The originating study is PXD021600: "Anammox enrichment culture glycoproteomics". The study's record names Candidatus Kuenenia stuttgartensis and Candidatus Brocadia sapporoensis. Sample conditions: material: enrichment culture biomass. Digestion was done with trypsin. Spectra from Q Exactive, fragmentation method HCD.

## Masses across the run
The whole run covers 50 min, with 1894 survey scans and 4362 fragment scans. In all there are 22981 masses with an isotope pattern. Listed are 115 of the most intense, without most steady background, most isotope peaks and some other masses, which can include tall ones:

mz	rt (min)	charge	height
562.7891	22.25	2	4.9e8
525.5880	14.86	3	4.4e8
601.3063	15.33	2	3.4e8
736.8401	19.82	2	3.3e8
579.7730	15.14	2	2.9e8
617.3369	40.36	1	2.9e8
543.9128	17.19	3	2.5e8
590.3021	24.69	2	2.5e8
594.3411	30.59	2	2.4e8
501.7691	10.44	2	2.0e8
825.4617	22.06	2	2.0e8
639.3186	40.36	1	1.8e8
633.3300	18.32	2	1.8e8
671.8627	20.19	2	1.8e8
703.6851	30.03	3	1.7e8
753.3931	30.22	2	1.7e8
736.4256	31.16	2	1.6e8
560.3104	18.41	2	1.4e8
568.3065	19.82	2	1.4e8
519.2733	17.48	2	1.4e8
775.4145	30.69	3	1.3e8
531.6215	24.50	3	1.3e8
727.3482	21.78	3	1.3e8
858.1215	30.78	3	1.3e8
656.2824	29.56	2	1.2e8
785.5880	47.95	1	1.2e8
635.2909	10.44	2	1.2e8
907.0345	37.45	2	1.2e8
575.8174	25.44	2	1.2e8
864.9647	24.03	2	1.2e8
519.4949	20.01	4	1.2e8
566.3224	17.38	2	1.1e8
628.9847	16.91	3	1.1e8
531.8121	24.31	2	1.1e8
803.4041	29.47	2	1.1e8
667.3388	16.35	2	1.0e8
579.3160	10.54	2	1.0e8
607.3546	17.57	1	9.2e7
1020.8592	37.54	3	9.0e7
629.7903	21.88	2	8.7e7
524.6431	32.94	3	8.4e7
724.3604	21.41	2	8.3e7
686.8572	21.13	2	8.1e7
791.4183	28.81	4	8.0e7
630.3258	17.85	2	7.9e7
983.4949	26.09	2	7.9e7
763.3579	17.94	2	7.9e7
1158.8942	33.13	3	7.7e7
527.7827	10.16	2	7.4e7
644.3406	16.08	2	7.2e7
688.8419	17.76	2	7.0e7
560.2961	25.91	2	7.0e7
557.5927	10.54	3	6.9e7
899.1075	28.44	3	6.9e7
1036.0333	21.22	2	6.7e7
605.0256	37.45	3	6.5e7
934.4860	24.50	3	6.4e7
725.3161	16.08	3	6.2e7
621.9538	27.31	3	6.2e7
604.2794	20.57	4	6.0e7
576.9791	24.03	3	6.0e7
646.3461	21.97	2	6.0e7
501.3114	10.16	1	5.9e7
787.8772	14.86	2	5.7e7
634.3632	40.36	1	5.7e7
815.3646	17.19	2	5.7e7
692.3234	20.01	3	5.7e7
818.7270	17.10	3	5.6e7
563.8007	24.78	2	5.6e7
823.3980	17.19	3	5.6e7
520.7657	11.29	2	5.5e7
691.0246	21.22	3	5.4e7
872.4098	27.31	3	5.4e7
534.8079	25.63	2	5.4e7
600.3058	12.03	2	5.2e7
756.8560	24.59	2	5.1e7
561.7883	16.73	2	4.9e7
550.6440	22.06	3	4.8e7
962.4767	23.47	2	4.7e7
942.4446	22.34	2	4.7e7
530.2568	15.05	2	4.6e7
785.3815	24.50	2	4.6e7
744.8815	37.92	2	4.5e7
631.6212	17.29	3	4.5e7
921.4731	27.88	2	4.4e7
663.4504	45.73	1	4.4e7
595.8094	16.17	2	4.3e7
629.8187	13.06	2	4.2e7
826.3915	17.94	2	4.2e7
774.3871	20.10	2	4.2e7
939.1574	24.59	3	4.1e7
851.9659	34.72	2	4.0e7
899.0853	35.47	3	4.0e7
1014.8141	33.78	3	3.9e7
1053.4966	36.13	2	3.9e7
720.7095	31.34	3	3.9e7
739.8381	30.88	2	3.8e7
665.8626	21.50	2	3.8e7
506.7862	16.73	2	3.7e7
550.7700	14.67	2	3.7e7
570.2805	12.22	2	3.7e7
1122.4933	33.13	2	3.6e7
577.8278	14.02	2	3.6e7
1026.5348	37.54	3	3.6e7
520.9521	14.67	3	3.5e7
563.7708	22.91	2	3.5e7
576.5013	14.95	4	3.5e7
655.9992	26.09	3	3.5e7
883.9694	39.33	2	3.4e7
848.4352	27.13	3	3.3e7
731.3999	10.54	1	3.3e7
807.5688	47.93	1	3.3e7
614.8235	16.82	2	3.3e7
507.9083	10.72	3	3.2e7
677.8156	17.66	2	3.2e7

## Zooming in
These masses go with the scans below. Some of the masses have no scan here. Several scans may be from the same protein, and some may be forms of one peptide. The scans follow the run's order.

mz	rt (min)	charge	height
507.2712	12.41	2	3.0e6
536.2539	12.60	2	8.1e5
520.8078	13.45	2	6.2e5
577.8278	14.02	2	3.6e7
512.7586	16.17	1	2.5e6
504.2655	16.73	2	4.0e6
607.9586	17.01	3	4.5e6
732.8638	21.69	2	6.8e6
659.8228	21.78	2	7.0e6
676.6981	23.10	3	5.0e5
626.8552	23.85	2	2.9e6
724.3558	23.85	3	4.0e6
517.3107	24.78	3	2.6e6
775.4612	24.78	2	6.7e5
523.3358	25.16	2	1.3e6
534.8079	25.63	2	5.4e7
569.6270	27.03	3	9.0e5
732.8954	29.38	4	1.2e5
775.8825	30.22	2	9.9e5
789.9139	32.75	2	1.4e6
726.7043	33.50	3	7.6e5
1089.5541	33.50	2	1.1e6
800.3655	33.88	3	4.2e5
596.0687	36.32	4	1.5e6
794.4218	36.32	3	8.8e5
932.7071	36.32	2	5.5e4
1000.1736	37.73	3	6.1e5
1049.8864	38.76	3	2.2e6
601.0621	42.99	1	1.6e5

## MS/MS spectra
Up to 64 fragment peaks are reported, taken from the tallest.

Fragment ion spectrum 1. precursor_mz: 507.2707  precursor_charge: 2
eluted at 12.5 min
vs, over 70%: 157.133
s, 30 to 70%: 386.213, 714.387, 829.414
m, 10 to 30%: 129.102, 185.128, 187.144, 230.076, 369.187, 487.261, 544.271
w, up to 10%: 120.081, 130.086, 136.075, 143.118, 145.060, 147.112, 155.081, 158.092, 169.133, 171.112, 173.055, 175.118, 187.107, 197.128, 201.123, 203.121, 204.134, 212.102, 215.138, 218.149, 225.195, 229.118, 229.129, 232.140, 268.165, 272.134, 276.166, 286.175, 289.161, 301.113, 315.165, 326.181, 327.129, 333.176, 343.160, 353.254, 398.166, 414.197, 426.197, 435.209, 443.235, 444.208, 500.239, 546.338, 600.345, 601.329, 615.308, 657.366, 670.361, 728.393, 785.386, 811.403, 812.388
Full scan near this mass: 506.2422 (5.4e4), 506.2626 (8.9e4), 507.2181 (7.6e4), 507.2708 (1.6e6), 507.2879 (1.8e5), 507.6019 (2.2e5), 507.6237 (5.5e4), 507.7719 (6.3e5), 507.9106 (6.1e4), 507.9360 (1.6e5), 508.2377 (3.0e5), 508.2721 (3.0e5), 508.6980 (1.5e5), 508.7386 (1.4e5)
Proposed sequence: AIN(deam)GGLTPGGR, 0.99
Source protein: NADP-dependent isopropanol dehydrogenase (adh, Q1Q2Z1, Kuenenia stuttgartiensis)
Fragment annotation:
143.12  internal GL-CO
145.06  internal N(deam)G-CO
155.08  internal PG
157.13  a2
158.09  y1-NH3
171.11  internal GL
173.06  internal N(deam)G
175.12  y1
185.13  b2
187.14  internal LT-CO
197.13  internal LT-H2O
201.12  internal IN(deam)-CO
212.10  internal PGG
215.14  internal LT
229.12  internal IN(deam)
230.08  internal N(deam)GG
232.14  y2
272.13  y3-NH3
289.16  y3
343.16  internal IN(deam)GG
369.19  y4-NH3
386.21  y4
414.20  b5
487.26  y5
600.35  y6
657.37  y7
714.39  y8
811.40  y9-H2O
812.39  y9-NH3
829.41  y9

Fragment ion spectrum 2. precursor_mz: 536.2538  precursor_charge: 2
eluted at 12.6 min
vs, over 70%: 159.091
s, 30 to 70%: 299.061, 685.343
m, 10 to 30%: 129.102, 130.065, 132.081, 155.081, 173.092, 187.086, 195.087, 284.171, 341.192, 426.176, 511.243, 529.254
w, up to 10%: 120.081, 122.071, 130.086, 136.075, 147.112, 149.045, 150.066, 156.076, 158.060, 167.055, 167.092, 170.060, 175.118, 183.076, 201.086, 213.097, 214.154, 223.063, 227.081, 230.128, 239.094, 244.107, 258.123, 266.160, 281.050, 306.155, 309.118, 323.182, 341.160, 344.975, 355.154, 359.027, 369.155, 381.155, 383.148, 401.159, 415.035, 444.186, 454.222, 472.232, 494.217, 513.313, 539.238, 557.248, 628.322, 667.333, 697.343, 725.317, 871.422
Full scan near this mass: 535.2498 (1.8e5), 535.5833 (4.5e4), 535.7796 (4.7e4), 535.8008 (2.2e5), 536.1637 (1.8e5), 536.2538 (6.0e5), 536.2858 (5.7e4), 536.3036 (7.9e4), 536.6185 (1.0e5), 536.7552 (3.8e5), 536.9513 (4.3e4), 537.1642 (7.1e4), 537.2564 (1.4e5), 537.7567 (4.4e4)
Proposed sequence: EAWGVGMGHK, 0.99
Source protein: NADP-dependent isopropanol dehydrogenase (adh, Q1Q2Z1, Kuenenia stuttgartiensis)
Fragment annotation:
129.10  y1-H2O
130.09  y1-NH3
147.11  y1
159.09  imm(W)
167.09  internal GH-CO
173.09  a2
183.08  b2-H2O
195.09  internal GH
201.09  b2
230.13  internal AW-CO
244.11  internal WG
258.12  internal AW
266.16  y2-H2O
284.17  y2
306.16  y6-NH3 2+
323.18  y3-H2O
341.19  y3
369.16  b3-H2O
383.15  internal GMGH
426.18  b4-H2O
444.19  b4
454.22  y4-H2O
472.23  y4
529.25  y5
628.32  y6
685.34  y7
871.42  y8

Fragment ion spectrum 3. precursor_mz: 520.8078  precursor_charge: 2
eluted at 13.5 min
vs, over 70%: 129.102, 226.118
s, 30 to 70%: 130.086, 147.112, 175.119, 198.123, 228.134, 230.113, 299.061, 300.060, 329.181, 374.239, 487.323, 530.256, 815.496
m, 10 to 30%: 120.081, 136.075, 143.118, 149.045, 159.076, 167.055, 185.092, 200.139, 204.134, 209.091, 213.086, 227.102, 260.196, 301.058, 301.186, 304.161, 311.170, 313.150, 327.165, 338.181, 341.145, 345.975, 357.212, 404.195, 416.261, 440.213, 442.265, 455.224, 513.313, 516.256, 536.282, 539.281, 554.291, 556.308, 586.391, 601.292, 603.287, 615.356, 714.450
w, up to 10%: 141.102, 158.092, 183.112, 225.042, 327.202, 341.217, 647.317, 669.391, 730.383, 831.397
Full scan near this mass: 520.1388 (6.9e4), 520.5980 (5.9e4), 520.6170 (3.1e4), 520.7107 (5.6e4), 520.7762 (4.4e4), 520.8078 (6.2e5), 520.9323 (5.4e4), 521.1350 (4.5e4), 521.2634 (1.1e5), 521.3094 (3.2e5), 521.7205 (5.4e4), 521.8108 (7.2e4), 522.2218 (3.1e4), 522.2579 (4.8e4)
Proposed sequence: PQTGAVINIK, 0.99
Source protein: DNA-binding protein HU-alpha (hup, Q1Q4Q2, Kuenenia stuttgartiensis)
Fragment annotation:
129.10  y1-H2O
130.09  y1-NH3
147.11  y1
198.12  a2
209.09  b2-NH3
226.12  b2
228.13  internal GAV
230.11  internal TGA
260.20  y2
327.17  b3
327.20  internal VIN
329.18  internal TGAV
341.22  internal INI
357.21  y3-NH3
374.24  y3
455.22  b5
487.32  y4
536.28  b6-H2O
554.29  b6
586.39  y5
714.45  y7
815.50  y8

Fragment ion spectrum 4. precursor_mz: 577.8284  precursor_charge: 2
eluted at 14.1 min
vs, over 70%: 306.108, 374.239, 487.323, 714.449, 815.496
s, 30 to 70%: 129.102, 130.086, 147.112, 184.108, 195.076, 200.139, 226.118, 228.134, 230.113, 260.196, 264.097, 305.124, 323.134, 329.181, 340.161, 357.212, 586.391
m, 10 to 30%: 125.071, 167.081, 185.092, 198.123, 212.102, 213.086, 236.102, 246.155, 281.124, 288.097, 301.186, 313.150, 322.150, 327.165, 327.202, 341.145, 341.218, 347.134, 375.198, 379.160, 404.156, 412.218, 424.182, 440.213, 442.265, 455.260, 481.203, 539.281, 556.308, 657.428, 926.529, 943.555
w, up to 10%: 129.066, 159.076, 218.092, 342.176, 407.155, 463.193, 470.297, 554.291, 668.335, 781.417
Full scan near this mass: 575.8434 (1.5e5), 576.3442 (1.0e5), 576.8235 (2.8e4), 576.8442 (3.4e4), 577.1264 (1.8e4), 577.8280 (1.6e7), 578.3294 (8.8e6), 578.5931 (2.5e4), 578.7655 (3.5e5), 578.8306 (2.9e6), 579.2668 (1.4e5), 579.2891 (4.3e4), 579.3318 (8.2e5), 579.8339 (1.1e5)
Against scan 3, the neutral mass is about 114.04 Da heavier. The peaks in common include that scan's y1, y2, y3, y4, y5, y7 and y8. Shifted by that mass: that scan's b2 to 340.16 (b3 here), b6 to 668.34 (b7 here).
Proposed sequence: NPQTGAVINIK, 0.99
Source protein: DNA-binding protein HU-alpha (hup, Q1Q4Q2, Kuenenia stuttgartiensis)
Fragment annotation:
129.07  internal GA
129.10  y1-H2O
130.09  y1-NH3
147.11  y1
159.08  internal TG
184.11  a2
195.08  b2-NH3
198.12  internal PQ-CO
200.14  internal IN-CO
212.10  b2
226.12  internal PQ
228.13  internal IN
230.11  internal QT
260.20  y2
322.15  b3-H2O
323.13  b3-NH3
327.17  internal PQT
327.20  internal VIN
329.18  internal TGAV
340.16  b3
341.22  internal INI
357.21  y3-NH3
374.24  y3
424.18  b4-NH3
470.30  y4-NH3
481.20  b5-NH3
487.32  y4
554.29  internal PQTGAV
586.39  y5
657.43  y6
668.34  b7
714.45  y7
781.42  b8
815.50  y8
926.53  y9-NH3
943.56  y9

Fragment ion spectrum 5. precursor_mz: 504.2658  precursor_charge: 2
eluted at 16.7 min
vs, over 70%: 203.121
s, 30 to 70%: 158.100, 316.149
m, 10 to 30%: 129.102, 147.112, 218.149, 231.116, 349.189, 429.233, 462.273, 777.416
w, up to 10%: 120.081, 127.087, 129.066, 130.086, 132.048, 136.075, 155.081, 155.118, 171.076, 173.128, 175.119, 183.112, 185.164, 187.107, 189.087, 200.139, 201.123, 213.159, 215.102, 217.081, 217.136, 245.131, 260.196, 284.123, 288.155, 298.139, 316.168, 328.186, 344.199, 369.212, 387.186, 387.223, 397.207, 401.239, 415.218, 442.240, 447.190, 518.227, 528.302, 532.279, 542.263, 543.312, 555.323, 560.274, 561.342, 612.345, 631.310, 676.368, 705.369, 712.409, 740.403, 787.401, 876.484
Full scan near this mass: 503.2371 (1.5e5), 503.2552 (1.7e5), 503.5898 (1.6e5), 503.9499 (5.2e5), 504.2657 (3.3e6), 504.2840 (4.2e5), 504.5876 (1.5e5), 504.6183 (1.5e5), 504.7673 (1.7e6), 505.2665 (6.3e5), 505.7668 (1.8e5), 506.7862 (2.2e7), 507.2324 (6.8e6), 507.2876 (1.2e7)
Proposed sequence: MVTDVIMAK, 0.99
Source protein: Putative inosine-5'-monophosphate dehydrogenase related protein II (PAB2191, Q1Q1N9, Kuenenia stuttgartiensis)
Fragment annotation:
129.10  y1-H2O
130.09  y1-NH3
147.11  y1
185.16  internal VI-CO
187.11  internal DV-CO
189.09  internal TD-CO
200.14  y2-H2O
201.12  y2-NH3
203.12  a2
213.16  internal VI
215.10  internal DV
217.08  internal TD
217.14  internal IM-CO
218.15  y2
231.12  b2
245.13  internal IM
298.14  internal VTD-H2O
316.15  internal VTD
316.17  internal IMA
328.19  internal DVI
344.20  internal VIM
349.19  y3
415.22  internal VTDV
429.23  internal TDVI
447.19  b4
462.27  y4
561.34  y5
676.37  y6
777.42  y7
876.48  y8

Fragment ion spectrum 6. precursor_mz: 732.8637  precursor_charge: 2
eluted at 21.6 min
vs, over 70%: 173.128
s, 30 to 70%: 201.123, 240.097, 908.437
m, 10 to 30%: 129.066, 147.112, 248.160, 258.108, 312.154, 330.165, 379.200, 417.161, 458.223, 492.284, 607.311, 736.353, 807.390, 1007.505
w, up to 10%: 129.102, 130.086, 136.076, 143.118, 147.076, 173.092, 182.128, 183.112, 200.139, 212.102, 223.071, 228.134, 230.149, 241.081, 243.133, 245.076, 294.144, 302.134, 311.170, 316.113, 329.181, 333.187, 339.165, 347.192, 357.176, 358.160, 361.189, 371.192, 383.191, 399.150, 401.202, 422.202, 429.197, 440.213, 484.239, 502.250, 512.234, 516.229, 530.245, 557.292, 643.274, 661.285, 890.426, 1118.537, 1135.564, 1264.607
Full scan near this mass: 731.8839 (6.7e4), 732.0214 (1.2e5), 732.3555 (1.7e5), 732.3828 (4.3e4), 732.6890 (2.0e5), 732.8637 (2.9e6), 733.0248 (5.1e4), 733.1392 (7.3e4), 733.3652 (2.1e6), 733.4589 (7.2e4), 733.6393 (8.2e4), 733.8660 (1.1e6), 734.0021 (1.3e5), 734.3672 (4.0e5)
Proposed sequence: SLEQVTAEDIMTK, 0.99
Source protein: Putative inosine-5'-monophosphate dehydrogenase related protein II (PAB2191, Q1Q1N9, Kuenenia stuttgartiensis)
Fragment annotation:
129.10  y1-H2O
130.09  y1-NH3
147.11  y1
173.09  internal TA
173.13  a2
183.11  b2-H2O
200.14  internal QV-CO
201.12  b2
228.13  internal QV
230.15  y2-H2O
240.10  internal EQ-H2O
243.13  internal LE
245.08  internal ED
248.16  y2
258.11  internal EQ
302.13  internal TAE
311.17  internal QVT-H2O
312.15  b3-H2O
316.11  internal AED
329.18  internal QVT
330.17  b3
339.17  internal EQV-H2O
357.18  internal EQV
358.16  internal EDI
361.19  y3-H2O
371.19  internal LEQ
379.20  y3
401.20  internal VTAE
417.16  internal TAED
429.20  internal AEDI
440.21  b4-H2O
458.22  b4
492.28  y4
557.29  b5
607.31  y5
736.35  y6
807.39  y7
890.43  y8-H2O
908.44  y8
1007.51  y9
1118.54  y10-NH3
1135.56  y10
1264.61  y11

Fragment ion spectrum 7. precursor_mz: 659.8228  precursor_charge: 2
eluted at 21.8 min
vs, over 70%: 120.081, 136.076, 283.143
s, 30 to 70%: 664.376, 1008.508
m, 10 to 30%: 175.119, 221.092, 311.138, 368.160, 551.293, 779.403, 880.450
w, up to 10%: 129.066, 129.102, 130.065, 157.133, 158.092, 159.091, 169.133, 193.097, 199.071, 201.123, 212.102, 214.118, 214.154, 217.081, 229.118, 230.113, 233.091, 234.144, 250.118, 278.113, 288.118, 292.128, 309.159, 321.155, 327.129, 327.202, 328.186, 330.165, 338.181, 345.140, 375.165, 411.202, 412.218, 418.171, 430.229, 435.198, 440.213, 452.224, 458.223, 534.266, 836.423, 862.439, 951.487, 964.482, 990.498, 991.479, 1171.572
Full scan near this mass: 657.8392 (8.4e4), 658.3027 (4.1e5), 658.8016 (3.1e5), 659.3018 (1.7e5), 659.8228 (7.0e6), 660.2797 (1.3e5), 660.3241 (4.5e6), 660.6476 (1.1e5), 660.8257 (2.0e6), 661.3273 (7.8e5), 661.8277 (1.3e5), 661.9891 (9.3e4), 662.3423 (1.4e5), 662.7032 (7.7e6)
Proposed sequence: FYGATDIVNYR, 0.99
Source protein: NADP-dependent isopropanol dehydrogenase (adh, Q1Q2Z1, Kuenenia stuttgartiensis)
Fragment annotation:
120.08  imm(F)
129.07  internal GA
136.08  imm(Y)
158.09  y1-NH3
175.12  y1
193.10  internal YG-CO
199.07  internal TD-H2O
201.12  internal DI-CO
212.10  internal GAT-H2O
214.12  internal VN
217.08  internal TD
221.09  internal YG
229.12  internal DI
230.11  internal GAT
250.12  internal NY-CO
278.11  internal NY
283.14  a2
288.12  internal ATD
292.13  internal YGA
311.14  b2
321.16  y2-NH3
327.20  internal IVN
328.19  internal DIV
330.17  internal TDI
338.18  y2
345.14  internal GATD
368.16  b3
435.20  y3-NH3
452.22  y3
534.27  y4-NH3
551.29  y4
664.38  y5
779.40  y6
862.44  y7-H2O
880.45  y7
951.49  y8
990.50  y9-H2O
991.48  y9-NH3
1008.51  y9
1171.57  y10

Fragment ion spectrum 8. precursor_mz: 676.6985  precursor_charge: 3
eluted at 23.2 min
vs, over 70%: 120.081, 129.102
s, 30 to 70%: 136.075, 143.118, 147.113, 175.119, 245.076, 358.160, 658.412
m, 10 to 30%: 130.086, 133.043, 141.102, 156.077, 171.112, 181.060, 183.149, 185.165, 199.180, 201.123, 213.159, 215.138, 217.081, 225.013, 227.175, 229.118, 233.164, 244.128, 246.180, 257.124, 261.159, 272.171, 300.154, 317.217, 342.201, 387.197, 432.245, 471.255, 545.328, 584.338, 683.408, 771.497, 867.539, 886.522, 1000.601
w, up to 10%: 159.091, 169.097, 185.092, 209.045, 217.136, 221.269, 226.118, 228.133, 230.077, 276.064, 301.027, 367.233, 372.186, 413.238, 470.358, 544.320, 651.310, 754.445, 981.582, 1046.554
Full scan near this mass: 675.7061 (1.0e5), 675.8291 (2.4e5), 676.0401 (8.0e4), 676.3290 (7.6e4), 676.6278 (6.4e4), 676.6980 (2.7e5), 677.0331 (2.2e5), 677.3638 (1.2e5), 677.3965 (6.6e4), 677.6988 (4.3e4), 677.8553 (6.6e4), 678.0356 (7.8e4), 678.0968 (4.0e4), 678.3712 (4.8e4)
Proposed sequence: GADKVIVAGGNC(cam)DILIDAVK, 0.99
Source protein: NADP-dependent isopropanol dehydrogenase (adh, Q1Q2Z1, Kuenenia stuttgartiensis)
Fragment annotation:
129.10  y1-H2O
130.09  y1-NH3
133.04  imm(C(cam))
147.11  y1
228.13  internal VAG
246.18  y2
300.15  internal IDA
317.22  y3
342.20  internal DIL
372.19  b4
413.24  internal LIDA
432.25  y4
471.26  b5
545.33  y5
584.34  b6
658.41  y6
683.41  b7
754.45  b8
771.50  y7
886.52  y8
1046.55  y9

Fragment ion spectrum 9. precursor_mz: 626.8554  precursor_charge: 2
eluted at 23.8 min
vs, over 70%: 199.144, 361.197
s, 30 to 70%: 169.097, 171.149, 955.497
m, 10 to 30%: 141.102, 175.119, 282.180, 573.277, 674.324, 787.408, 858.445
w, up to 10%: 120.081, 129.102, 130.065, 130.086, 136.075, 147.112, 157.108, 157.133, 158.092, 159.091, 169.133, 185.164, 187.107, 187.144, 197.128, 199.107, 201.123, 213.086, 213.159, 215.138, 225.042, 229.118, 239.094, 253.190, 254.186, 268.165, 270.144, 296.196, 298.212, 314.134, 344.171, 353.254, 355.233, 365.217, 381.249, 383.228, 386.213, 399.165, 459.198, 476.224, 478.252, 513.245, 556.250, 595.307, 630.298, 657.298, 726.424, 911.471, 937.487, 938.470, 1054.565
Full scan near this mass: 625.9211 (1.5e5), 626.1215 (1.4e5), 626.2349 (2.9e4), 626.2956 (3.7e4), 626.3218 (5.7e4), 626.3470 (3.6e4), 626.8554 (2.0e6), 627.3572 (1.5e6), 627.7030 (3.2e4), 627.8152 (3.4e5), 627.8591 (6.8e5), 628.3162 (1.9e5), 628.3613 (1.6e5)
Proposed sequence: VVVPAITPDWR, 0.99
Source protein: NADP-dependent isopropanol dehydrogenase (adh, Q1Q2Z1, Kuenenia stuttgartiensis)
Fragment annotation:
141.10  internal PA-CO
157.11  y1-H2O
158.09  y1-NH3
159.09  imm(W)
169.10  internal PA
169.13  internal VP-CO
171.15  a2
175.12  y1
187.14  internal IT-CO
197.13  internal VP
199.11  internal TP
199.14  b2
213.09  internal PD
215.14  internal IT
268.17  internal VPA
282.18  internal PAI
296.20  internal VVP
298.21  b3
314.13  internal TPD
344.17  y2-NH3
361.20  y2
381.25  internal VPAI
383.23  internal PAIT
399.17  internal PDW
459.20  y3-NH3
476.22  y3
478.25  y8 2+
556.25  y4-NH3
573.28  y4
595.31  internal PAITPD
657.30  y5-NH3
674.32  y5
787.41  y6
858.45  y7
937.49  y8-H2O
938.47  y8-NH3
955.50  y8
1054.57  y9

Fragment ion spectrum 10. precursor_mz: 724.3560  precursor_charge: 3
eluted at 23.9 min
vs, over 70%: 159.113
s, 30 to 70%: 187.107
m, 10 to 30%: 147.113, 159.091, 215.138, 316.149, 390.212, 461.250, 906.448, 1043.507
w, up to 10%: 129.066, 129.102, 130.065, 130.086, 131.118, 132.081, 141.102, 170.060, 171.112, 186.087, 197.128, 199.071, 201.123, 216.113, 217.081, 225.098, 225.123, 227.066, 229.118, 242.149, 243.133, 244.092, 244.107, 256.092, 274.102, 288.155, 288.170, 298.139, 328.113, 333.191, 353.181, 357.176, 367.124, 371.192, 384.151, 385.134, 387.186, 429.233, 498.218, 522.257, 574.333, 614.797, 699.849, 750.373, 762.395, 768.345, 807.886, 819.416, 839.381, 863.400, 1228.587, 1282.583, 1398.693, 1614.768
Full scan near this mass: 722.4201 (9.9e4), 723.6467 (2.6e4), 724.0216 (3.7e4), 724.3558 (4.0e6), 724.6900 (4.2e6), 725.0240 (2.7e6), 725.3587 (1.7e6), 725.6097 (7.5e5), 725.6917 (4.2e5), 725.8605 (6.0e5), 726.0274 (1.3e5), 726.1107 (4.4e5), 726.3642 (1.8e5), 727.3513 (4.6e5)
Proposed sequence: SVELQDTGLGQHSGGMLAGWK, 0.99
Source protein: NADP-dependent isopropanol dehydrogenase (adh, Q1Q2Z1, Kuenenia stuttgartiensis)
Fragment annotation:
129.07  internal AG
129.10  y1-H2O
130.09  y1-NH3
147.11  y1
159.09  imm(W)
159.11  a2
171.11  internal GL
186.09  internal GQ
187.11  b2
199.07  internal DT-H2O
201.12  internal VE-CO
215.14  internal EL-CO
216.11  internal GW-CO
217.08  internal DT
225.10  internal HS
225.12  internal EL-H2O
229.12  internal VE
242.15  internal LQ
243.13  internal EL
244.09  internal QD
244.11  internal GW
256.09  internal DTG-H2O
274.10  internal DTG
288.16  a3
298.14  b3-H2O
316.15  b3
333.19  y2
353.18  internal ELQ-H2O
357.18  internal LQD
371.19  internal ELQ
387.19  internal DTGL
390.21  y3
429.23  b4
461.25  y4
522.26  y10 2+
574.33  y5
614.80  y12 2+
699.85  y14 2+
750.37  y15 2+
762.40  y7
807.89  y16 2+
819.42  y8
863.40  y17-NH3 2+
906.45  y9
1043.51  y10
1228.59  y12
1398.69  y14
1614.77  y16

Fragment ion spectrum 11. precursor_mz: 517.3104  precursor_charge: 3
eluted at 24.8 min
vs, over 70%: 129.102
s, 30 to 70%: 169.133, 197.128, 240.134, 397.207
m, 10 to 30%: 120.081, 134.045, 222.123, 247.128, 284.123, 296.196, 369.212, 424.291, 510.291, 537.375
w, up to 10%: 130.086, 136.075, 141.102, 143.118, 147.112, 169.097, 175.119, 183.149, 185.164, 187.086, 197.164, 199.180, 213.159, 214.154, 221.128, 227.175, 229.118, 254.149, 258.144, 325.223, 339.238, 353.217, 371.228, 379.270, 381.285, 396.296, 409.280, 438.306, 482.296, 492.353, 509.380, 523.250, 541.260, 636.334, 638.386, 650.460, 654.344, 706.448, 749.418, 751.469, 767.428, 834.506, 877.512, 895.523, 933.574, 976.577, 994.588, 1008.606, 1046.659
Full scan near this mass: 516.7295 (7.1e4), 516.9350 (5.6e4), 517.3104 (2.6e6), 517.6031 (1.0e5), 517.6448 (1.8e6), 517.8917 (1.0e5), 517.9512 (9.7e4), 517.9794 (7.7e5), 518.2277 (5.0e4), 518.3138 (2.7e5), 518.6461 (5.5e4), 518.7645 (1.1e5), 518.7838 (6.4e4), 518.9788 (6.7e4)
Proposed sequence: EKPADLIKPVVLID, 0.99
Source protein: NADP-dependent isopropanol dehydrogenase (adh, Q1Q2Z1, Kuenenia stuttgartiensis)
Fragment annotation:
134.05  y1
169.10  b3-H2O 2+
229.12  y2-H2O
240.13  b2-H2O
247.13  y2
258.14  b2
284.12  internal PAD
296.20  internal PVV
325.22  internal KPV
339.24  internal IKP
397.21  internal PADL
409.28  internal PVVL
424.29  internal KPVV
438.31  internal IKPV
510.29  internal PADLI
523.25  b5-H2O
541.26  b5
636.33  b6-H2O
638.39  y12-NH3 2+
654.34  b6
749.42  b7-H2O
767.43  b7
877.51  b8-H2O
895.52  b8

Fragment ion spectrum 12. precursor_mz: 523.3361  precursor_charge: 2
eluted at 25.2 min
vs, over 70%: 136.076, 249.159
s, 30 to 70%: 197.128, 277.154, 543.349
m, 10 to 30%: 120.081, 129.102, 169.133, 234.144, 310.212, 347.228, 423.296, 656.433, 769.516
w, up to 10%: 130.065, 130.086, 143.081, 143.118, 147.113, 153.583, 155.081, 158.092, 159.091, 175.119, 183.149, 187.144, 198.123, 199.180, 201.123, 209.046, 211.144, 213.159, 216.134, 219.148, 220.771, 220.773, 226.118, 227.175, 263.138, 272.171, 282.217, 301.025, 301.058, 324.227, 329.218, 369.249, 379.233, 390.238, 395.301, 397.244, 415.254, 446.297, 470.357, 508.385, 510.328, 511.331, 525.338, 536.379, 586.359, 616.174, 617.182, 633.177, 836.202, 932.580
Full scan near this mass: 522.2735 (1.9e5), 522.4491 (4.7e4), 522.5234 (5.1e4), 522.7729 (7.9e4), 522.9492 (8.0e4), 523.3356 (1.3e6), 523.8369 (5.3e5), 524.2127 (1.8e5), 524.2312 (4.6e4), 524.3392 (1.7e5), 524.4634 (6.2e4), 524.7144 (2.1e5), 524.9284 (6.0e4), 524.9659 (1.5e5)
Proposed sequence: IYILPVLSK, 0.99
Source protein: CBS domain-containing protein (kuste3937, Q1Q3V8, Kuenenia stuttgartiensis)
Fragment annotation:
129.10  y1-H2O
130.09  y1-NH3
136.08  imm(Y)
147.11  y1
169.13  internal PV-CO
183.15  internal LP-CO
197.13  internal PV
199.18  internal IL-CO
201.12  internal LS
211.14  internal LP
213.16  internal VL
216.13  y2-H2O
227.18  internal IL
234.14  y2
249.16  a2
277.15  b2
310.21  internal LPV
324.23  internal ILP
329.22  y3-H2O
347.23  y3
390.24  b3
397.24  internal PVLS
423.30  internal ILPV
446.30  y4
525.34  y5-H2O
543.35  y5
656.43  y6
769.52  y7
932.58  y8

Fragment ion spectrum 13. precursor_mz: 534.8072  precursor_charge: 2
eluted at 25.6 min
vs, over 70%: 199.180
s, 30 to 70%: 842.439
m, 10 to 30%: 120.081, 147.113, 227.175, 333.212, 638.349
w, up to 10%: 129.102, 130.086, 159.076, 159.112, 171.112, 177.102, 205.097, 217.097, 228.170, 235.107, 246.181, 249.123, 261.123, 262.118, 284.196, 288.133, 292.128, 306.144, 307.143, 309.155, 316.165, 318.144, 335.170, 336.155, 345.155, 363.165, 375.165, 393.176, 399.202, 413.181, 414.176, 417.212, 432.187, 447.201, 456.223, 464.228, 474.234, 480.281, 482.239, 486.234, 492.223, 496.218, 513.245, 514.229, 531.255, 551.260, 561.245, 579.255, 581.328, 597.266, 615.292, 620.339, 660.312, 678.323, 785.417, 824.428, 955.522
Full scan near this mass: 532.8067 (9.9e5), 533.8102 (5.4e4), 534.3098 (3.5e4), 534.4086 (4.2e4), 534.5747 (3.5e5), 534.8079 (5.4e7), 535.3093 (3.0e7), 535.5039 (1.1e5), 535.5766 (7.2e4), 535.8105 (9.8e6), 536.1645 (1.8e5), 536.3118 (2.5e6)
Proposed sequence: LIGFGTFSVK, 0.99
Source protein: DNA-binding protein HU-alpha (hup, Q1Q4Q2, Kuenenia stuttgartiensis)
Fragment annotation:
120.08  imm(F)
129.10  y1-H2O
130.09  y1-NH3
147.11  y1
159.08  internal GT
171.11  internal IG
177.10  internal GF-CO
199.18  a2
205.10  internal GF
217.10  internal FS-H2O
227.18  b2
228.17  y2-H2O
235.11  internal FS
246.18  y2
249.12  internal TF
262.12  internal GFG
284.20  b3
288.13  internal FGT-H2O
306.14  internal FGT
318.14  internal TFS-H2O
333.21  y3
336.16  internal TFS
363.17  internal GFGT
393.18  internal GTFS
480.28  y4
581.33  y5
620.34  y6-H2O
638.35  y6
785.42  y7
824.43  y8-H2O
842.44  y8
955.52  y9

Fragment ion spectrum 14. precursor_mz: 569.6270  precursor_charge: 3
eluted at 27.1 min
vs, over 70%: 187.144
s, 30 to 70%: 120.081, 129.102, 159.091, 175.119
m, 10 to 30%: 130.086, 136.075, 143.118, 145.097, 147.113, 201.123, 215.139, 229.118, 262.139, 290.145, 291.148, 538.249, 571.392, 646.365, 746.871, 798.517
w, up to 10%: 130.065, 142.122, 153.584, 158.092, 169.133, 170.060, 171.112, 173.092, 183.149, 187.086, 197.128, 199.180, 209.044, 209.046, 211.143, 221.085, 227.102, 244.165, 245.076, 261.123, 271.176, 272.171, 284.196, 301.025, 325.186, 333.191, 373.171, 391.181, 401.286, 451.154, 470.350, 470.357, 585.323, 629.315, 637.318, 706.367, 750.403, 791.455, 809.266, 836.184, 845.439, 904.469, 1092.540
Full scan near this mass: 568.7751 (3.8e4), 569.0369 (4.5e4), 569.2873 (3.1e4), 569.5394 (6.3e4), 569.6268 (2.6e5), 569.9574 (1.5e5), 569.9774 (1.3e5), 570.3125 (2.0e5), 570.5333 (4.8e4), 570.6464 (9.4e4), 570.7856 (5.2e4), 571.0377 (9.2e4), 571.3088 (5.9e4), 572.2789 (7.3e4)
Proposed sequence: none found

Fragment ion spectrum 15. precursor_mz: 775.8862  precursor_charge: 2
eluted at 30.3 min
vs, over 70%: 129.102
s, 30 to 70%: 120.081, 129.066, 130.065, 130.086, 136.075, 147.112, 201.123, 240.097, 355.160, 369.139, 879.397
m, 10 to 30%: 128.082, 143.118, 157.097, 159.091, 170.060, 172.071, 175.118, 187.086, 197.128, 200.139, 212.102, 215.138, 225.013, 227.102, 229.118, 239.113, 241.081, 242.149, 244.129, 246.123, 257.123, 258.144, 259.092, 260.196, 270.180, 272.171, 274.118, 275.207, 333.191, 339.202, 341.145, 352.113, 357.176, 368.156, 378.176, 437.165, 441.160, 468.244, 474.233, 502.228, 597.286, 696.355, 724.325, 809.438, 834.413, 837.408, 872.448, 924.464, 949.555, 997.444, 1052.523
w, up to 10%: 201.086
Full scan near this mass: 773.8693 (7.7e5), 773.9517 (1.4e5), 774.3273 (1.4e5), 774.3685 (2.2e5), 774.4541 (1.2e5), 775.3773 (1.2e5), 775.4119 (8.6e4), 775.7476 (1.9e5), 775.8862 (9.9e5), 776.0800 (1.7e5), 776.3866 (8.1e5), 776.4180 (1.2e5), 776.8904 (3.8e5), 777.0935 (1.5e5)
Proposed sequence: unidentified

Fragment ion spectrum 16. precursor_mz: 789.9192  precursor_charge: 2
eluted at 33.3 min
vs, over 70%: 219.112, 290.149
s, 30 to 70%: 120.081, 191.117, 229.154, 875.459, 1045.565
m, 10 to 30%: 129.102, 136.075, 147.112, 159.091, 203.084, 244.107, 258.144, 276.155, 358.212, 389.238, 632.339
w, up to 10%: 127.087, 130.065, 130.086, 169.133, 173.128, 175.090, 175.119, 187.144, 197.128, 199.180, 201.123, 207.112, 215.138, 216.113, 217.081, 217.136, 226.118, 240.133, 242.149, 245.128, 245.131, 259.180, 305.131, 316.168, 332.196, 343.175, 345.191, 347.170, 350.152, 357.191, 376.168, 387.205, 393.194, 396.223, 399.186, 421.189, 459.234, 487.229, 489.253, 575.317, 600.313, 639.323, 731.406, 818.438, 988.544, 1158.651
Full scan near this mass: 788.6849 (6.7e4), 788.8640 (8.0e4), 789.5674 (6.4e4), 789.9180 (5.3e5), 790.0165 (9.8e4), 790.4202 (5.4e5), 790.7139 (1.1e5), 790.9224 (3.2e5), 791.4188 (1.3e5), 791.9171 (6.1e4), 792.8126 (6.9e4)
Proposed sequence: AFAMLGIGSVGWIEK, 0.99
Source protein: NADP-dependent isopropanol dehydrogenase (adh, Q1Q2Z1, Kuenenia stuttgartiensis)
Fragment annotation:
120.08  imm(F)
129.10  y1-H2O
130.09  y1-NH3
147.11  y1
159.09  imm(W)
175.09  internal AM-CO
191.12  a2
203.08  internal AM
216.11  internal GW-CO
217.14  internal ML-CO
219.11  b2
244.11  internal GW
245.13  internal ML
258.14  y2-H2O
276.16  y2
290.15  b3
316.17  internal AML
343.18  internal VGW
350.15  internal FAM
357.19  internal GWI
389.24  y3
393.19  a4
421.19  b4
575.32  y4
632.34  y5
731.41  y6
818.44  y7
875.46  y8
988.54  y9
1045.57  y10
1158.65  y11

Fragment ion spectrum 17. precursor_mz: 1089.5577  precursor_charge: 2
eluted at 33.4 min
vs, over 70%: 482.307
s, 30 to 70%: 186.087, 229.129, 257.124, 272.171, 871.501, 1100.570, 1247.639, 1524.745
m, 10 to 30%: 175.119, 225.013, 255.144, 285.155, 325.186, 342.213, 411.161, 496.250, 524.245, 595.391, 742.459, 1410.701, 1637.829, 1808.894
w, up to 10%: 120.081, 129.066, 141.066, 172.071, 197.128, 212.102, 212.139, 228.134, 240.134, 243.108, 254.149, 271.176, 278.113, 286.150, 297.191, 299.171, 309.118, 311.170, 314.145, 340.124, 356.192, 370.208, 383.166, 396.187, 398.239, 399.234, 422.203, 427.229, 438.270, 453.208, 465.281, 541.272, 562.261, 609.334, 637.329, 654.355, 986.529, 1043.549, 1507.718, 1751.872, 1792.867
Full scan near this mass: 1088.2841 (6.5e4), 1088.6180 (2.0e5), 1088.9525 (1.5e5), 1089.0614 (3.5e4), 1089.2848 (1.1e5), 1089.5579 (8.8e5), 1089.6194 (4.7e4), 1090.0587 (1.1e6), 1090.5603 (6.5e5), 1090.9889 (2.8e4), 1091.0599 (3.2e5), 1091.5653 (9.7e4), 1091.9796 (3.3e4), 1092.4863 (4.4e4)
Proposed sequence: AGGAIGNINYFGGDEFIPIPR, 0.90
Source protein: NADP-dependent isopropanol dehydrogenase (adh, Q1Q2Z1, Kuenenia stuttgartiensis)
Fragment annotation:
120.08  imm(F)
129.07  b2
172.07  internal GN
175.12  y1
186.09  b3
228.13  internal NI
229.13  a4
255.14  y2-NH3
257.12  b4
272.17  y2
278.11  internal NY
285.16  internal IGN
299.17  internal GGAI
342.21  a5
356.19  internal AIGN
370.21  b5
398.24  internal IGNI
399.23  a6
427.23  b6
465.28  y4-NH3
482.31  y4
524.25  b7-NH3
541.27  b7
595.39  y5
637.33  b8-NH3
654.36  b8
742.46  y6
871.50  y7
986.53  y8
1043.55  y9
1100.57  y10
1247.64  y11
1410.70  y12
1507.72  y13-NH3
1524.75  y13
1637.83  y14
1751.87  y15
1808.89  y16

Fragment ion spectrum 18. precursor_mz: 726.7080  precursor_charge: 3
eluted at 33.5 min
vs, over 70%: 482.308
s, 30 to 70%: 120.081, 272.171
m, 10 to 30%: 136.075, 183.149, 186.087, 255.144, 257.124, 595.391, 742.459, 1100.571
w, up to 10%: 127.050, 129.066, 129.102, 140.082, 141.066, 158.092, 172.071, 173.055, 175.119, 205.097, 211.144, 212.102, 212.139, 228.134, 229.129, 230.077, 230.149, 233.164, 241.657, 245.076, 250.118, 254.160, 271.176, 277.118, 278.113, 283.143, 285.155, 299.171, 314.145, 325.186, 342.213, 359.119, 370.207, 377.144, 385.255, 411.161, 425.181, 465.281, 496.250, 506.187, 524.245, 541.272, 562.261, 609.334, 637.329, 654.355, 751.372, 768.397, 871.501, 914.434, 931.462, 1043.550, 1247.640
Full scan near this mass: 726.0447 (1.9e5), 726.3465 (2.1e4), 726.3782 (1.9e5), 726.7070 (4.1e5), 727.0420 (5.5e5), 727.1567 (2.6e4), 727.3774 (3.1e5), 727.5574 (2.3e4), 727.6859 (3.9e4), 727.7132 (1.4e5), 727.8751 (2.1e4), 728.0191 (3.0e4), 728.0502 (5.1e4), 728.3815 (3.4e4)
The same neutral mass as scan 17, at another charge and at about the same time. The peaks in common include that scan's y2, y4, y5, y6, y7, y9, y10 and y11.
Proposed sequence: AGGAIGNINYFGGDEFIPIPR, 0.90
Source protein: NADP-dependent isopropanol dehydrogenase (adh, Q1Q2Z1, Kuenenia stuttgartiensis)
Fragment annotation:
120.08  imm(F)
129.07  b2
136.08  imm(Y)
158.09  a3
172.07  internal GN
173.06  internal GD
175.12  y1
183.15  internal IP-CO
186.09  b3
205.10  internal FG
211.14  internal IP
228.13  internal NI
229.13  a4
230.08  internal GGD
241.66  y4 2+
245.08  internal DE
250.12  internal NY-CO
254.16  y2-H2O
255.14  y2-NH3
257.12  b4
272.17  y2
277.12  internal EF
278.11  internal NY
285.16  internal IGN
299.17  internal GGAI
342.21  a5
359.12  internal GGDE
370.21  b5
377.14  internal FGGD
385.26  y3
425.18  internal NYF
465.28  y4-NH3
482.31  y4
524.25  b7-NH3
541.27  b7
595.39  y5
637.33  b8-NH3
654.36  b8
742.46  y6
751.37  b9-NH3
768.40  b9
871.50  y7
914.43  b10-NH3
931.46  b10
1043.55  y9
1100.57  y10
1247.64  y11

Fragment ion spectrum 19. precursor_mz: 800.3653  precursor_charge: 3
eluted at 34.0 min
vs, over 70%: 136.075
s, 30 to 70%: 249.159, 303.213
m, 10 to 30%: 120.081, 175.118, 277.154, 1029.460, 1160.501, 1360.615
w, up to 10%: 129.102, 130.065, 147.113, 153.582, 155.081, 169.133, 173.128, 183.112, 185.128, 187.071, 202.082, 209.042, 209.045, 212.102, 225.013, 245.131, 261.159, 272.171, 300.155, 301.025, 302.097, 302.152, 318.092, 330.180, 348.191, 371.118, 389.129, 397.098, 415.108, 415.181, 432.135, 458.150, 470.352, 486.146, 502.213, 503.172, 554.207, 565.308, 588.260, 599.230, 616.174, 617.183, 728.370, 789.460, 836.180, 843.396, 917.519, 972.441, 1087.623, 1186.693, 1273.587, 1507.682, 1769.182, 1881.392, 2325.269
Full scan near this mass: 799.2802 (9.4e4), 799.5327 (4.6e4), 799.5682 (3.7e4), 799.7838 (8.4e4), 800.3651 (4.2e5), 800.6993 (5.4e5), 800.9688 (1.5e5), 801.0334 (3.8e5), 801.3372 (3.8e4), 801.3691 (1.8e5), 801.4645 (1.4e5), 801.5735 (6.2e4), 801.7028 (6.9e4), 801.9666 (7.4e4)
Proposed sequence: YLNSDDALFSIMGEDYFDKR, 0.99
Source protein: CBS domain-containing protein (KsCSTR_14440, Q1Q1B0, Kuenenia stuttgartiensis)
Fragment annotation:
120.08  imm(F)
136.08  imm(Y)
175.12  y1
185.13  internal AL
187.07  internal DA
202.08  internal NS
245.13  internal IM
249.16  a2
261.16  internal LF
277.15  b2
300.16  internal DAL
302.10  internal DDA
302.15  internal IMG
303.21  y2
318.09  internal SDD
330.18  internal LFS-H2O
348.19  internal LFS
389.13  internal SDDA
415.18  internal DDAL
432.14  internal NSDD
565.31  y4
728.37  y5
843.40  y6
972.44  y7
1029.46  y8
1160.50  y9
1273.59  y10
1360.62  y11
1507.68  y12

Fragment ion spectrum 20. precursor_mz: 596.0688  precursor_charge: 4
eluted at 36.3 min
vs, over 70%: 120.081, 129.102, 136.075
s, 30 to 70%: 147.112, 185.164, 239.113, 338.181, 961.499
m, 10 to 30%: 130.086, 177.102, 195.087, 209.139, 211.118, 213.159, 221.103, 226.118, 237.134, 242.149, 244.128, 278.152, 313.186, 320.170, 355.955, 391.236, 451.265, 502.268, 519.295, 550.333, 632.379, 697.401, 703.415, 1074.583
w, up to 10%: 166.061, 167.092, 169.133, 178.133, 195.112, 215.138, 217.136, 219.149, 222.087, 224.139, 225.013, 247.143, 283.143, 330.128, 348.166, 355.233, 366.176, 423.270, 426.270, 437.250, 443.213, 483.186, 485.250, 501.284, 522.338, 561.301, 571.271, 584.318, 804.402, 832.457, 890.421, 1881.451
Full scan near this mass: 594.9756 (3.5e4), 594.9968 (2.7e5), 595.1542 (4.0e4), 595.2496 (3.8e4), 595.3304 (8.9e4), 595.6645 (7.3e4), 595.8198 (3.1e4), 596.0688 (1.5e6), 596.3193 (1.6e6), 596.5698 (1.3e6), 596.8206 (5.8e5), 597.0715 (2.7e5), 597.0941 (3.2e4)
Proposed sequence: LVTHVFYGFDKIEEALQLMK, 0.99
Source protein: NADP-dependent isopropanol dehydrogenase (adh, Q1Q2Z1, Kuenenia stuttgartiensis)
Fragment annotation:
120.08  imm(F)
129.10  y1-H2O
130.09  y1-NH3
136.08  imm(Y)
147.11  y1
185.16  a2
209.14  internal HV-CO
211.12  internal TH-CO
213.16  b2
219.15  internal VF-CO
221.10  internal TH-H2O
237.13  internal HV
239.11  internal TH
242.15  internal LQ
244.13  internal DK
247.14  internal VF
278.15  y2
313.19  internal ALQ
320.17  internal VTH-H2O
330.13  internal EEA
338.18  internal VTH
355.23  internal LQL
391.24  y3
423.27  a4
426.27  internal ALQL
437.25  internal VTHV
443.21  internal IEEA
451.27  b4
483.19  internal YGFD
485.25  internal THVF
501.28  y4-H2O
502.27  y4-NH3
519.30  y4
522.34  a5
550.33  b5
632.38  y5
697.40  b6
703.42  y6
832.46  y7
961.50  y8
1074.58  y9

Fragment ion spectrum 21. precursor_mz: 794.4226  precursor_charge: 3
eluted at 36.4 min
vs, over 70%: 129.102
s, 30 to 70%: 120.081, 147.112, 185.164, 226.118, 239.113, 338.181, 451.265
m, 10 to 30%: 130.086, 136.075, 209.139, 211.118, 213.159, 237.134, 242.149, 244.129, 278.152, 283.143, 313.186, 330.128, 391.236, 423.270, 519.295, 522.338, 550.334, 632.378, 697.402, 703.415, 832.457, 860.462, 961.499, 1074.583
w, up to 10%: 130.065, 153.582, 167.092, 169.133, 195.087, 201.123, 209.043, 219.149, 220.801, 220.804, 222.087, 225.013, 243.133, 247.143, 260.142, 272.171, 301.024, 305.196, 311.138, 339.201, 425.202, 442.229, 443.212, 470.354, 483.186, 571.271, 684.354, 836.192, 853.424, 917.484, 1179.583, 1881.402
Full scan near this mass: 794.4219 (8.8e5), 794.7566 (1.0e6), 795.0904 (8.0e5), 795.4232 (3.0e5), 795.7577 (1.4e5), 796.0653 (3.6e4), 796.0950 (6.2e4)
The same neutral mass as scan 20, at another charge and at about the same time. The peaks in common include scan 20's y2, y3, y4, y5, y6, y7, y8 and y9.
Proposed sequence: LVTHVFYGFDKIEEALQLMK, 0.99
Source protein: NADP-dependent isopropanol dehydrogenase (adh, Q1Q2Z1, Kuenenia stuttgartiensis)
Fragment annotation:
120.08  imm(F)
129.10  y1-H2O
130.09  y1-NH3
136.08  imm(Y)
147.11  y1
185.16  a2
201.12  internal VT
209.14  internal HV-CO
211.12  internal TH-CO
213.16  b2
219.15  internal VF-CO
237.13  internal HV
239.11  internal TH
242.15  internal LQ
243.13  internal IE
244.13  internal DK
247.14  internal VF
260.14  y2-H2O
278.15  y2
283.14  internal FY-CO
311.14  internal FY
313.19  internal ALQ
330.13  internal EEA
338.18  internal VTH
391.24  y3
423.27  a4
442.23  internal EALQ
443.21  internal IEEA
451.27  b4
483.19  internal YGFD
519.30  y4
522.34  a5
550.33  b5
632.38  y5
697.40  b6
703.42  y6
832.46  y7
860.46  b7
917.48  b8
961.50  y8
1074.58  y9
1179.58  b10

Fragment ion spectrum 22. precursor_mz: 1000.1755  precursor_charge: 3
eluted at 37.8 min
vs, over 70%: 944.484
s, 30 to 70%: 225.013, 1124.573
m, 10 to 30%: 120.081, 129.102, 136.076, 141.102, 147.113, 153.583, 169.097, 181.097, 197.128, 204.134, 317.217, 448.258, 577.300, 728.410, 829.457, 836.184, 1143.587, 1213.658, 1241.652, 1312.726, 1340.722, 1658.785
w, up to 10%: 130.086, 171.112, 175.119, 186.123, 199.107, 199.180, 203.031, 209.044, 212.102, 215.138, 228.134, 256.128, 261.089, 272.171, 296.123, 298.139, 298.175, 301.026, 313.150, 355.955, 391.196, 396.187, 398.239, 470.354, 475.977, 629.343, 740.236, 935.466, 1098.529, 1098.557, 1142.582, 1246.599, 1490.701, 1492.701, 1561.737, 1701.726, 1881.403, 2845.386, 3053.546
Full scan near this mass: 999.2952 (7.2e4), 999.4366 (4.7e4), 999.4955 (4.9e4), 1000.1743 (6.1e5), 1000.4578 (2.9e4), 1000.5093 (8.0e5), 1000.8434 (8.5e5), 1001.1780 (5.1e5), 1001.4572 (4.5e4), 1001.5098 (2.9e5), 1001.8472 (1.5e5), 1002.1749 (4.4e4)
Proposed sequence: IRDIMVTDPTVVPASGTFYNLMEMLGK, 0.99
Source protein: CBS domain-containing protein (KsCSTR_14440, Q1Q1B0, Kuenenia stuttgartiensis)
Fragment annotation:
120.08  imm(F)
129.10  y1-H2O
130.09  y1-NH3
136.08  imm(Y)
141.10  internal PA-CO
147.11  y1
169.10  internal PA
171.11  internal LG
181.10  internal PT-H2O
186.12  y2-H2O
197.13  internal VP
199.11  internal PT
204.13  y2
228.13  internal NL
256.13  internal PAS
261.09  internal ME
298.18  internal PTV
313.15  internal PASG
317.22  y3
391.20  internal YNL
448.26  y4
577.30  y5
629.34  b5
728.41  b6
829.46  b7
935.47  y8
944.48  b8
1098.53  y9
1124.57  b10-H2O
1142.58  b10
1213.66  a11
1241.65  b11
1312.73  a12
1340.72  b12
1490.70  y13
1561.74  y14
1658.79  y15

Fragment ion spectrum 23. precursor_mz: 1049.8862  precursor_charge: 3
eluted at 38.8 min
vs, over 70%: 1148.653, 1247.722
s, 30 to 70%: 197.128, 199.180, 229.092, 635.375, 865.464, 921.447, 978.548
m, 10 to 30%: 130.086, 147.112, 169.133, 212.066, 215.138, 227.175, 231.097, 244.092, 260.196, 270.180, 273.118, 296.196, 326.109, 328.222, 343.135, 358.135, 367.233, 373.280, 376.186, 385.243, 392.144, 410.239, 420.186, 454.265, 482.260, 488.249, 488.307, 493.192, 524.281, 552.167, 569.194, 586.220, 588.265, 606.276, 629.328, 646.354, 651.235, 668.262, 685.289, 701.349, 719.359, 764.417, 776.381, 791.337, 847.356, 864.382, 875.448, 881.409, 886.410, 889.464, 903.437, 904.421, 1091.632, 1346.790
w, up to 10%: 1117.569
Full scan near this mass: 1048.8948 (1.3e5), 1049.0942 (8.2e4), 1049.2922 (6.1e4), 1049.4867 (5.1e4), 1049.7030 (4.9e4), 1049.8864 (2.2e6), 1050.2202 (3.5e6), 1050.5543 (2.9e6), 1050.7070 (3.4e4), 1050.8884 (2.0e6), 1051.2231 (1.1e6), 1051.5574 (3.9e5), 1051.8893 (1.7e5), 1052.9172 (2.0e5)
Proposed sequence: LLTGNFSGMPVVNNNNEVVGIITEFDLIK, 0.99
Source protein: Putative inosine-5'-monophosphate dehydrogenase related protein II (PAB2191, Q1Q1N9, Kuenenia stuttgartiensis)
Fragment annotation:
130.09  y1-NH3
147.11  y1
169.13  internal PV-CO
197.13  internal PV
199.18  a2
215.14  internal LT
227.18  b2
229.09  internal NN
231.10  internal TE
244.09  internal NE
260.20  y2
270.18  internal VGI
273.12  internal TGN
296.20  internal PVV
328.22  b3
343.14  internal NNN
358.14  internal NNE
367.23  b4-H2O
373.28  y3
376.19  internal FDL
385.24  b4
392.14  internal EFD
410.24  internal PVVN
420.19  internal TGNF
482.26  b5-NH3
488.31  y4
493.19  internal TEFD
524.28  internal PVVNN
629.33  b6-NH3
635.38  y5
646.35  b6
764.42  y6
865.46  y7
903.44  b9-H2O
904.42  b9-NH3
921.45  b9
978.55  y8
1091.63  y9
1117.57  b11
1148.65  y10
1247.72  y11
1346.79  y12

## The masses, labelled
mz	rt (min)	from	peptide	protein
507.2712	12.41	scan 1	AIN(deam)GGLTPGGR	adh
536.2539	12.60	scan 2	EAWGVGMGHK	adh
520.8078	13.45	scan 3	PQTGAVINIK	hup
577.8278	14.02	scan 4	NPQTGAVINIK	hup
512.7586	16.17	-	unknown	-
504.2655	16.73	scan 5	MVTDVIMAK	Putative inosine-5'-monophosphate dehydrogenase related protein II (Q1Q1N9)
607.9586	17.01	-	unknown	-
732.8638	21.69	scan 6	SLEQVTAEDIMTK	Putative inosine-5'-monophosphate dehydrogenase related protein II (Q1Q1N9)
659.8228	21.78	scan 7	FYGATDIVNYR	adh
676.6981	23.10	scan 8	GADKVIVAGGNC(cam)DILIDAVK	adh
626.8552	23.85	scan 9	VVVPAITPDWR	adh
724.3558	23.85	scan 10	SVELQDTGLGQHSGGMLAGWK	adh
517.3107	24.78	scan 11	EKPADLIKPVVLID	adh
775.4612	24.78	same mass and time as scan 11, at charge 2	EKPADLIKPVVLID	adh
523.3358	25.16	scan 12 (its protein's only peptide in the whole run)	IYILPVLSK	CBS domain-containing protein (Q1Q3V8) (rests on one peptide)
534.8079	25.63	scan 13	LIGFGTFSVK	hup
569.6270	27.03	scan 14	unknown	-
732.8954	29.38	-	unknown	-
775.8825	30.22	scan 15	unknown	-
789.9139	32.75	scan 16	AFAMLGIGSVGWIEK	adh
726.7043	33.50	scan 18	AGGAIGNINYFGGDEFIPIPR	adh
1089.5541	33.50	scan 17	AGGAIGNINYFGGDEFIPIPR	adh
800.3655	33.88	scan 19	YLNSDDALFSIMGEDYFDKR	CBS domain-containing protein (Q1Q1B0)
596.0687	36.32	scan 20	LVTHVFYGFDKIEEALQLMK	adh
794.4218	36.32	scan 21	LVTHVFYGFDKIEEALQLMK	adh
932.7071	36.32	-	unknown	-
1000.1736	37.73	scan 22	IRDIMVTDPTVVPASGTFYNLMEMLGK	CBS domain-containing protein (Q1Q1B0)
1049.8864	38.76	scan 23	LLTGNFSGMPVVNNNNEVVGIITEFDLIK	Putative inosine-5'-monophosphate dehydrogenase related protein II (Q1Q1N9)
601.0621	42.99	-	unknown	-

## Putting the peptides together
- Scans 1, 2, 7, 8, 9, 10, 11, 16, 17, 18, 20 and 21: 10 peptides of NADP-dependent isopropanol dehydrogenase (adh, Q1Q2Z1, Kuenenia stuttgartiensis). These scans cover residues 3-17, 80-111, 209-219, 235-254, 258-299 and 319-352 of its 352 residues.
- Scans 3, 4 and 13: 3 peptides of DNA-binding protein HU-alpha (hup, Q1Q4Q2, Kuenenia stuttgartiensis). These scans cover residues 44-53 and 62-72 of its 103 residues.
- Scans 5, 6 and 23: 3 peptides of Putative inosine-5'-monophosphate dehydrogenase related protein II (PAB2191, Q1Q1N9, Kuenenia stuttgartiensis). These scans cover residues 1-9, 32-60 and 67-79 of its 165 residues.
- Scans 19 and 22: 2 peptides of CBS domain-containing protein (KsCSTR_14440, Q1Q1B0, Kuenenia stuttgartiensis). These scans cover residues 3-29 and 61-80 of its 151 residues.